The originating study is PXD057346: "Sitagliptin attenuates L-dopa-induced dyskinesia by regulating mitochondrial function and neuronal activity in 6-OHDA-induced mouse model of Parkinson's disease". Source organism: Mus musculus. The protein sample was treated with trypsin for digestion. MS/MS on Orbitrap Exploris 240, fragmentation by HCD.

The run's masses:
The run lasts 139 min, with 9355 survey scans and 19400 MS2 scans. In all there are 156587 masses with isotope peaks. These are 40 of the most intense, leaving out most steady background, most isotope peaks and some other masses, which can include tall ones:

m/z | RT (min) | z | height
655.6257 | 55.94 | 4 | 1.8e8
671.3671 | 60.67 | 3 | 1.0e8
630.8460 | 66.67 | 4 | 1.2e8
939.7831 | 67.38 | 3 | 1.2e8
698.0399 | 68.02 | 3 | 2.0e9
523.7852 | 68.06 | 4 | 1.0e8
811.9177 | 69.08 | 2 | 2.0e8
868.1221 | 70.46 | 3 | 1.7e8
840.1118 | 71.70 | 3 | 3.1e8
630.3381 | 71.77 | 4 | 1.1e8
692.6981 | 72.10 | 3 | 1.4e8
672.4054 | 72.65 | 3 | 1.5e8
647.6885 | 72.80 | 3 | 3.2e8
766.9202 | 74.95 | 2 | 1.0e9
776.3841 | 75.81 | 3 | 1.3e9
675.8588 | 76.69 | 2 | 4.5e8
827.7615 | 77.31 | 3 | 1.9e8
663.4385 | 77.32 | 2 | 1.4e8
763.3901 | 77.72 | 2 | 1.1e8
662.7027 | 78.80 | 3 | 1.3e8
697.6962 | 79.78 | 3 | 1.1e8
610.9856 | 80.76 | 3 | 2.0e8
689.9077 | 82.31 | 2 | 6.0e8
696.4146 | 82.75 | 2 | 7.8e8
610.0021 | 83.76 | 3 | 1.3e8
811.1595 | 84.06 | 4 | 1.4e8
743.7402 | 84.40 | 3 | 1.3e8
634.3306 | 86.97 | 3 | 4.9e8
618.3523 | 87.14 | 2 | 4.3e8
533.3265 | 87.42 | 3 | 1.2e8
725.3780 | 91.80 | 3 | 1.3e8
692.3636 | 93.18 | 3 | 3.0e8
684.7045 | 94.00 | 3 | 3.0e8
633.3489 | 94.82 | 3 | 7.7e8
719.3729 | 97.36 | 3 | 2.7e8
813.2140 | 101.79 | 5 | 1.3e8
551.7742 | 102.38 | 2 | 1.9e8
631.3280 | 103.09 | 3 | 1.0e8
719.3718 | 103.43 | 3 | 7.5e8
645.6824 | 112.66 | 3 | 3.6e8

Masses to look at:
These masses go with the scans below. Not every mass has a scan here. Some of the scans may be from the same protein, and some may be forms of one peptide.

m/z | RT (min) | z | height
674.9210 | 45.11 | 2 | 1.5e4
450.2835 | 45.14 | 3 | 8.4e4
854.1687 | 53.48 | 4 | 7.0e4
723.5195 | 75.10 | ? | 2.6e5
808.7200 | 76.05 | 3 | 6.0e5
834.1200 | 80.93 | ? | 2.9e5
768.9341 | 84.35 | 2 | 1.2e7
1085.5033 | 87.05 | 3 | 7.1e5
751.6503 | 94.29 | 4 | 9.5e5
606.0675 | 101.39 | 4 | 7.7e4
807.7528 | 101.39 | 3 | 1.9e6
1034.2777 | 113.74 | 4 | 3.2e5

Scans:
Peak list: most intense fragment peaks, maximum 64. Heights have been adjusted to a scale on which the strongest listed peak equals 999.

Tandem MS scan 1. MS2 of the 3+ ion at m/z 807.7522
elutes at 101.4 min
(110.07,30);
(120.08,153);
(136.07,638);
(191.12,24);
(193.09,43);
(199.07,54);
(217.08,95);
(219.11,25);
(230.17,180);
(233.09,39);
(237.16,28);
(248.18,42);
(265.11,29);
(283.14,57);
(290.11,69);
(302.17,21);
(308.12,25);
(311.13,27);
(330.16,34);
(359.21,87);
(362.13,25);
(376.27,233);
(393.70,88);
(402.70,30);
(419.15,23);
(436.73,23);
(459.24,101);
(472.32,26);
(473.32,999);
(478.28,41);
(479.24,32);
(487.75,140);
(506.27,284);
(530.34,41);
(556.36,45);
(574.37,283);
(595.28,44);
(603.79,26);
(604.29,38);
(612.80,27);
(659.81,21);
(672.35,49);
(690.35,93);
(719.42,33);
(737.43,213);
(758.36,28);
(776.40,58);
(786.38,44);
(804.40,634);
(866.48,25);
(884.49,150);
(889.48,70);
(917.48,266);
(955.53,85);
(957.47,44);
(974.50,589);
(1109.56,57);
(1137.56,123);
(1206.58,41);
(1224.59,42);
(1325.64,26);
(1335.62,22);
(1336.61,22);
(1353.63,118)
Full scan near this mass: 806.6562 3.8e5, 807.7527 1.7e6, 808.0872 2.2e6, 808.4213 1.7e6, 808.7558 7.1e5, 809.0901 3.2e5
Call: (+229.16)-EFPSNLGYSELAFYTPK(+229.16), 99%
From: Vacuolar protein sorting-associated protein 18 homolog (Vps18, Q8R307)
Ions assigned:
376.27	y1+
473.32	y2+
237.16	y2++
574.37	y3+
737.43	y4+
884.49	y5+
955.53	y6+
359.21	b1+
506.27	b2+
690.35	b4+
804.40	b5+
917.48	b6+
974.50	b7+
1137.56	b8+
1224.59	b9+
1353.63	b10+
556.36	y3-H2O+
719.42	y4-H2O+
866.48	y5-H2O+
672.35	b4-H2O+
786.38	b5-H2O+
957.47	b7-NH3+
1206.58	b9-H2O+
1335.62	b10-H2O+
1336.61	b10-NH3+
478.28	a2+
776.40	a5+
889.48	a6+
1109.56	a8+
1325.64	a10+
191.12	internal AF-CO
199.07	internal SE-H2O
217.08	internal SE
219.11	internal AF
265.11	internal YT
283.14	internal FY-CO
290.11	internal GYS-H2O
308.12	internal GYS
311.13	internal FY
330.16	internal SEL
120.08	imm. F
136.07	imm. Y
230.17	intact tag

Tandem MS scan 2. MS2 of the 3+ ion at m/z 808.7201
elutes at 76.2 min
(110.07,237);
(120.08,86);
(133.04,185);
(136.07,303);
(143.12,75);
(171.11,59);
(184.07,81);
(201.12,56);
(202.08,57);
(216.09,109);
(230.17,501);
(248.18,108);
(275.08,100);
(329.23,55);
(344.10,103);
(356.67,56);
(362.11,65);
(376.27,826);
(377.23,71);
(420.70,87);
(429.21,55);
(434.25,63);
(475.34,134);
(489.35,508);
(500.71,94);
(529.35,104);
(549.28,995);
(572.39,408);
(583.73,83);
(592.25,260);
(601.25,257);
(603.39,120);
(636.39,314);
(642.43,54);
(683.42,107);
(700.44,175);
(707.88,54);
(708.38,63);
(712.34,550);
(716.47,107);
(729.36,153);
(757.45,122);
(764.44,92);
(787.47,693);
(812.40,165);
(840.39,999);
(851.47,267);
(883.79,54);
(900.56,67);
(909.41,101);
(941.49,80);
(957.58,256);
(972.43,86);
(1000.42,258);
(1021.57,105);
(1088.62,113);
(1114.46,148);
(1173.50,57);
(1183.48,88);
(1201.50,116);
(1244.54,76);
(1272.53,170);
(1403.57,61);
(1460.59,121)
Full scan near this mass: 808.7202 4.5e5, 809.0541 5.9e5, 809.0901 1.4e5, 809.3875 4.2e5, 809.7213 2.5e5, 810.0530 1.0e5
Call: (+229.16)-FGDYQC(+57.02)NSAMGISQM(+15.99)LK(+229.16), 99%
From: Arginine--tRNA ligase, cytoplasmic (Rars1, Q9D0I9)
Ions assigned:
376.27	y1+
489.35	y2+
636.39	y3+
764.44	y4+
851.47	y5+
1021.57	y7+
377.23	b1+
434.25	b2+
549.28	b3+
712.34	b4+
840.39	b5+
1000.42	b6+
1114.46	b7+
1201.50	b8+
1272.53	b9+
1403.57	b10+
1460.59	b11+
572.39	y3-CH4SO+
700.44	y4-CH4SO+
787.47	y5-CH4SO+
900.56	y6-CH4SO+
957.58	y7-CH4SO+
1088.62	y8-CH4SO+
1183.48	b8-H2O+
812.40	a5+
972.43	a6+
1173.50	a8+
1244.54	a9+
143.12	internal GI-CO
171.11	internal GI
184.07	internal NS-H2O
201.12	internal IS
202.08	internal NS
216.09	internal SQ
275.08	internal C(+57.02)N
344.10	internal C(+57.02)NS-H2O
362.11	internal C(+57.02)NS
120.08	imm. F
133.04	imm. C(cam)
136.07	imm. Y
230.17	intact tag

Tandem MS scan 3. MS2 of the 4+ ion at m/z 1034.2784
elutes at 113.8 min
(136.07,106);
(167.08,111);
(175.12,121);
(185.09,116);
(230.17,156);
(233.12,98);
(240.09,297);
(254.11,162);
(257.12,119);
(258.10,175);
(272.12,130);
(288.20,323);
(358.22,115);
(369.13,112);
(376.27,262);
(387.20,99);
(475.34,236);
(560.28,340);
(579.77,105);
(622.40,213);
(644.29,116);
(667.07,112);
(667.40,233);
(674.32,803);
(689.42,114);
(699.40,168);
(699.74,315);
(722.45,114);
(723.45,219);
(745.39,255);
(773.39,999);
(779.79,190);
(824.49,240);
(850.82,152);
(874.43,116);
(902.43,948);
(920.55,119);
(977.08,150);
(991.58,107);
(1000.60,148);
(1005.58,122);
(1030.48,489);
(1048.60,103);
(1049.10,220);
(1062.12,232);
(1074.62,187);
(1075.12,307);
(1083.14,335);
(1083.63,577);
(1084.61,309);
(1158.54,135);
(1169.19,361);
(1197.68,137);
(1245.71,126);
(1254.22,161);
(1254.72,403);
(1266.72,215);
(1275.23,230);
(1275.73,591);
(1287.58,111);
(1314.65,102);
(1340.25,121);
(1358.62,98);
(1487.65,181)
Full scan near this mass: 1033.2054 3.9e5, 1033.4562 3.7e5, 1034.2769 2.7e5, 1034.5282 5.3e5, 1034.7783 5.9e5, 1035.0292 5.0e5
Call: (+229.16)-QSDNVEQQEAEPSSLPS(+79.97)PLGLLSLLRPRPAPTELR, 60%; or (+229.16)-QSDNVEQQEAEPSSLPSPLGLLS(+79.97)LLRPRPAPTELR, 15%; or (+229.16)-QSDNVEQQEAEPSSLPSPLGLLSLLRPRPAPT(+79.97)ELR, 5%
Positional isomers that this scan does not fully resolve.
From: ATP-binding cassette sub-family A member 2 (Abca2, P41234), if the peptide is right
Ions assigned for the first candidate:
175.12	y1+
288.20	y2+
667.07	y18+++
358.22	b1+
560.28	b3+
674.32	b4+
773.39	b5+
902.43	b6+
1030.48	b7+
1158.54	b8+
1287.58	b9+
1358.62	b10+
1487.65	b11+
991.58	y18-NH3++
1083.14	y20-H3PO4++
1275.23	y24-H3PO4++
745.39	a5+
874.43	a6+
167.08	internal PS-H2O
185.09	internal PS
240.09	internal EQ-H2O
254.11	internal PSS-H2O
257.12	internal QQ
258.10	internal EQ
272.12	internal PSS
230.17	intact tag
667.40	y18+++ 13C
1083.63	y20-H3PO4++ 13C
1275.73	y24-H3PO4++ 13C

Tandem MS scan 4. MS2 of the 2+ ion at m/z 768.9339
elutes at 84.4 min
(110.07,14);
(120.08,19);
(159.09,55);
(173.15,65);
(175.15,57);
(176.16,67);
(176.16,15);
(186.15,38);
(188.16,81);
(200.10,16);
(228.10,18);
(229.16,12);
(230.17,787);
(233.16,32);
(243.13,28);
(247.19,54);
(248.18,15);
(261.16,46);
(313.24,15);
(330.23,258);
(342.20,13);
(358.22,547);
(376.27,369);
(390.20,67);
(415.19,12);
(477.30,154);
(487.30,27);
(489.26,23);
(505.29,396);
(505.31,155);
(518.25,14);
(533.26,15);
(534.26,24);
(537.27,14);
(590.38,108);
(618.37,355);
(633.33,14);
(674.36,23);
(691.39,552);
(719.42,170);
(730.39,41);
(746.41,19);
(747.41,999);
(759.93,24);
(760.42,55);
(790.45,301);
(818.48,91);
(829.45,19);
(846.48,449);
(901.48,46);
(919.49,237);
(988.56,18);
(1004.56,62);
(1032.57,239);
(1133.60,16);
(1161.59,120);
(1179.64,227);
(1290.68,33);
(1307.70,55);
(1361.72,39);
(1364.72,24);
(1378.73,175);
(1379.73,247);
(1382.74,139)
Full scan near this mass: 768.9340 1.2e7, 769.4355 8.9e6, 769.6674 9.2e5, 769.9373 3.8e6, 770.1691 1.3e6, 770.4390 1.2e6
Call: (+229.16)-QFLEVWEK(+229.16), 99%
From: Acylamino-acid-releasing enzyme (Apeh, Q8R146)
Ions assigned:
376.27	y1+
505.31	y2+
691.39	y3+
790.45	y4+
919.49	y5+
1179.64	y7+
358.22	b1+
505.29	b2+
618.37	b3+
747.41	b4+
846.48	b5+
1161.59	b7+
487.30	y2-H2O+
674.36	y3-NH3+
901.48	y5-H2O+
730.39	b4-NH3+
829.45	b5-NH3+
330.23	a1+
477.30	a2+
590.38	a3+
719.42	a4+
818.48	a5+
1133.60	a7+
759.93	parent-H2O++
760.42	parent-NH3++
233.16	internal FL-CO
243.13	internal LE
261.16	internal FL
342.20	internal LEV
390.20	internal FLE
415.19	internal EVW
489.26	internal FLEV
120.08	imm. F
159.09	imm. W
230.17	intact tag

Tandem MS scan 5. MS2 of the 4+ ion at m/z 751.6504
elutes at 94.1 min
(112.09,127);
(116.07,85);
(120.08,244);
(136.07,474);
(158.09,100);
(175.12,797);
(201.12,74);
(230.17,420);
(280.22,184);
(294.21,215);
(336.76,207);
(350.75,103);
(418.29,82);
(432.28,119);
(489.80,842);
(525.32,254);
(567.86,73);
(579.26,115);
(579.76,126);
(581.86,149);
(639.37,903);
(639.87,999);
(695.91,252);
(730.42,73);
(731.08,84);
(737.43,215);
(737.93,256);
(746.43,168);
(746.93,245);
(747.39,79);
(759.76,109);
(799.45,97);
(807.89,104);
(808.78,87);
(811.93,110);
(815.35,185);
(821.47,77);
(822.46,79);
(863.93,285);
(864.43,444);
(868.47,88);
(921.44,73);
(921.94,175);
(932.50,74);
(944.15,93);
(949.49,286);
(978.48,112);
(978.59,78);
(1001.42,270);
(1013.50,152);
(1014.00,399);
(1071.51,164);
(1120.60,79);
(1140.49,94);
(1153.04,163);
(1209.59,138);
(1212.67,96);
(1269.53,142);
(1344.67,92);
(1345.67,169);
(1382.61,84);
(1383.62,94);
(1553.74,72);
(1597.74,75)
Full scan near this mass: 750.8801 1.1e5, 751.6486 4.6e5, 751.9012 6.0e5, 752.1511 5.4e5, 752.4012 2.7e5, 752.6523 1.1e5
Call: (+229.16)-K(+229.16)IYDALDITLIERGESFYQDR, 99%
From: Arginine--tRNA ligase, cytoplasmic (Rars1, Q9D0I9)
Ions assigned:
175.12	y1+
815.35	y6+
1001.42	y8+
579.26	y9++
863.93	y14++
921.44	y15++
1013.50	y17++
294.21	b1++
350.75	b2++
432.28	b3++
978.59	b4+
489.80	b4++
525.32	b5++
581.86	b6++
639.37	b7++
695.91	b8++
746.43	b9++
158.09	y1-NH3+
1140.49	y9-NH3+
1269.53	y10-NH3+
1382.61	y11-NH3+
737.43	b9-H2O++
747.39	parent-NH3++++
112.09	imm. R-NH3
120.08	imm. F
136.07	imm. Y
230.17	intact tag
579.76	y9++ 13C
639.87	b7++ 13C
737.93	b9-H2O++ 13C
746.93	b9++ 13C
864.43	y14++ 13C
1383.62	y11-NH3+ 13C

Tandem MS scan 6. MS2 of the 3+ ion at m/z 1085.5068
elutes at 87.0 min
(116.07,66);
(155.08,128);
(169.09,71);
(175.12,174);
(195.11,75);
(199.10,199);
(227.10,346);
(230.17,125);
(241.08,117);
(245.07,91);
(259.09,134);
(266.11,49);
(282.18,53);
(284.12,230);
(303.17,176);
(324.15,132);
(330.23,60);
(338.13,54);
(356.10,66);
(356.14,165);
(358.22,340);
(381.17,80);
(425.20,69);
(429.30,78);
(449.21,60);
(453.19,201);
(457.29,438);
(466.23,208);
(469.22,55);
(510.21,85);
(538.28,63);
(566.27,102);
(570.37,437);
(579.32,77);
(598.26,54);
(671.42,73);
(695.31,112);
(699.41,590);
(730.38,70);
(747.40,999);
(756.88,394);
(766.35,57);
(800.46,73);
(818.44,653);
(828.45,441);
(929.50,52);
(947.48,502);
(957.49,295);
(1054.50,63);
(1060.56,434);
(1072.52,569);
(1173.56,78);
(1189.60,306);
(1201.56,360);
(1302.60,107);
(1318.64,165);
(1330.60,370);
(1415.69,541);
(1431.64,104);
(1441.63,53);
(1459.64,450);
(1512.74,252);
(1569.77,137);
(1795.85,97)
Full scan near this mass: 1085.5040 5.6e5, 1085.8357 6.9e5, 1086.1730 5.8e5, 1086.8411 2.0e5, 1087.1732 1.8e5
Call: (+229.16)-QVLEEEDEEEPEGPPEELEAPALYGAR, 99%
From: Ubiquinol-cytochrome c reductase complex assembly factor 4 (Uqcc4, Q6RUT7)
Ions assigned:
175.12	y1+
303.17	y3+
466.23	y4+
579.32	y5+
747.40	y7+
818.44	y8+
947.48	y9+
1060.56	y10+
1189.60	y11+
1318.64	y12+
1415.69	y13+
1512.74	y14+
756.88	y14++
1569.77	y15+
1795.85	y17+
358.22	b1+
457.29	b2+
570.37	b3+
699.41	b4+
828.45	b5+
957.49	b6+
1072.52	b7+
1201.56	b8+
1330.60	b9+
1459.64	b10+
449.21	y4-NH3+
730.38	y7-NH3+
1054.50	b7-H2O+
1441.63	b10-H2O+
330.23	a1+
429.30	a2+
671.42	a4+
800.46	a5+
929.50	a6+
1173.56	a8+
1302.60	a9+
1431.64	a10+
155.08	internal GP
169.09	internal AP
195.11	internal PP
199.10	internal EP-CO
227.10	internal EP
241.08	internal EE-H2O
245.07	internal ED
259.09	internal EE
266.11	internal PEG-H2O
282.18	internal PAL
284.12	internal PEG
324.15	internal PPE
338.13	internal EEP-H2O
356.14	internal EEP
381.17	internal PEGP
453.19	internal PPEE
469.22	internal PEEL
566.27	internal PPEEL
598.26	internal PEELE
695.31	internal PPEELE
230.17	intact tag

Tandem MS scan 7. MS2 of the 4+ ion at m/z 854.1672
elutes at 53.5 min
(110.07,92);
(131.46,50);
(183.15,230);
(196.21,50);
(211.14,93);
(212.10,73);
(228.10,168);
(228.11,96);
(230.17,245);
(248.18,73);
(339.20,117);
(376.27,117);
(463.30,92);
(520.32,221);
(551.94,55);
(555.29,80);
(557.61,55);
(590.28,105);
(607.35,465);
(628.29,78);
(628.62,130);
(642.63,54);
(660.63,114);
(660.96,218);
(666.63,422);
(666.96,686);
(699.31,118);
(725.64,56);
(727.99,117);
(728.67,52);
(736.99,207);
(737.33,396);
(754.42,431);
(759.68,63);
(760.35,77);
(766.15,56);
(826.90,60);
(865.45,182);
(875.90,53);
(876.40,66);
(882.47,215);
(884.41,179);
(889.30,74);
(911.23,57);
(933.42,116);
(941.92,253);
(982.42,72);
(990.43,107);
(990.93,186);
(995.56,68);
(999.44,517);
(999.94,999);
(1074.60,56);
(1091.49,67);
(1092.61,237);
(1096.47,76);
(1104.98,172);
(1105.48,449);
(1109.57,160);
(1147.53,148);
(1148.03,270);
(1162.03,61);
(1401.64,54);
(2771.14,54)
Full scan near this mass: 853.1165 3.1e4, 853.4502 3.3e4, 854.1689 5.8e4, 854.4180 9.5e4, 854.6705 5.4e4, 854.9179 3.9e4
Call: (+229.16)-GRSPAQPADREEEDDDPNLPIQFSGSK(+229.16), 99%
From: Ubiquinol-cytochrome c reductase complex assembly factor 4 (Uqcc4, Q6RUT7)
Ions assigned:
376.27	y1+
463.30	y2+
520.32	y3+
607.35	y4+
754.42	y5+
882.47	y6+
995.56	y7+
1092.61	y8+
1109.57	b9+
555.29	b9++
826.90	b13++
884.41	b14++
941.92	b15++
628.29	b15+++
999.44	b16++
666.63	b16+++
1104.98	b18++
736.99	b18+++
865.45	y6-NH3+
1074.60	y8-H2O+
875.90	b14-NH3++
933.42	b15-NH3++
990.43	b16-H2O++
990.93	b16-NH3++
1096.47	b18-NH3++
183.15	internal LP-CO
211.14	internal LP
212.10	internal PN
339.20	internal PIQ
230.17	intact tag
628.62	b15+++ 13C
666.96	b16+++ 13C
737.33	b18+++ 13C
876.40	b14-NH3++ 13C
999.94	b16++ 13C

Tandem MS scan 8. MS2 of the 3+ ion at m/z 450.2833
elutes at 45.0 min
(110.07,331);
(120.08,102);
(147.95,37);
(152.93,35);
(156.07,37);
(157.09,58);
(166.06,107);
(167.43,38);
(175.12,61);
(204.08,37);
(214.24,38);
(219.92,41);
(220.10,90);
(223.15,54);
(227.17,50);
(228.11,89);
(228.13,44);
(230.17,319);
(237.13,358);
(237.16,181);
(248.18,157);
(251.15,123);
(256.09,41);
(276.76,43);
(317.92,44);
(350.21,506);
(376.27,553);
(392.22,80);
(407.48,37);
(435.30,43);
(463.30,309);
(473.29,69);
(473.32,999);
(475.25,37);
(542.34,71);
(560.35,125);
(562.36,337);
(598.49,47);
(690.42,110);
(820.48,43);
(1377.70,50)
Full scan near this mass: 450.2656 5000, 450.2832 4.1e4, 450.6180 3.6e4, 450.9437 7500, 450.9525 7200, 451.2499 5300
Call: VHLIVQVSPK(+229.16), 99%
From: Neurotrimin (Ntm, Q99PJ0)
Ions assigned:
376.27	y1+
473.32	y2+
237.16	y2++
560.35	y3+
237.13	b2+
350.21	b3+
463.30	b4+
562.36	b5+
690.42	b6+
542.34	y3-H2O+
435.30	a4+
223.15	internal HL-CO
227.17	internal LI
228.13	internal VQ
251.15	internal HL
110.07	imm. H
230.17	intact tag

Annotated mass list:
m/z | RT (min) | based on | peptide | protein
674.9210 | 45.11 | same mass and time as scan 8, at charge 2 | VHLIVQVSPK(+229.16) | Ntm
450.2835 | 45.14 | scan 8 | VHLIVQVSPK(+229.16) | Ntm
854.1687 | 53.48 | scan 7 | (+229.16)-GRSPAQPADREEEDDDPNLPIQFSGSK(+229.16) | Uqcc4
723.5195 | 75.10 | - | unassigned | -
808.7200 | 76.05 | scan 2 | (+229.16)-FGDYQC(+57.02)NSAMGISQM(+15.99)LK(+229.16) | Rars1
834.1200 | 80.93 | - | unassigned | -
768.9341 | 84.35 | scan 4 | (+229.16)-QFLEVWEK(+229.16) | Apeh
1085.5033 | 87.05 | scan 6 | (+229.16)-QVLEEEDEEEPEGPPEELEAPALYGAR | Uqcc4
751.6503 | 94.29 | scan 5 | (+229.16)-K(+229.16)IYDALDITLIERGESFYQDR | Rars1
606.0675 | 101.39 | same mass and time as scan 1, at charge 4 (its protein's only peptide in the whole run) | (+229.16)-EFPSNLGYSELAFYTPK(+229.16) | Vps18 (rests on one peptide)
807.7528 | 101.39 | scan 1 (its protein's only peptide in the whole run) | (+229.16)-EFPSNLGYSELAFYTPK(+229.16) | Vps18 (rests on one peptide)
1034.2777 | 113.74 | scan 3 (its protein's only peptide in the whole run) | (+229.16)-QSDNVEQQEAEPSSLPS(+79.97)PLGLLSLLRPRPAPTELR (uncertain) | Abca2, if the peptide is right (rests on one peptide)

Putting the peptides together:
- Scans 2 and 5: 2 peptides of Arginine--tRNA ligase, cytoplasmic (Rars1, Q9D0I9). These scans cover residues 110-126 and 321-341 of its 660 residues.
- Scans 6 and 7: 2 peptides of Ubiquinol-cytochrome c reductase complex assembly factor 4 (Uqcc4, Q6RUT7). These scans cover residues 32-58 and 109-135 of its 136 residues.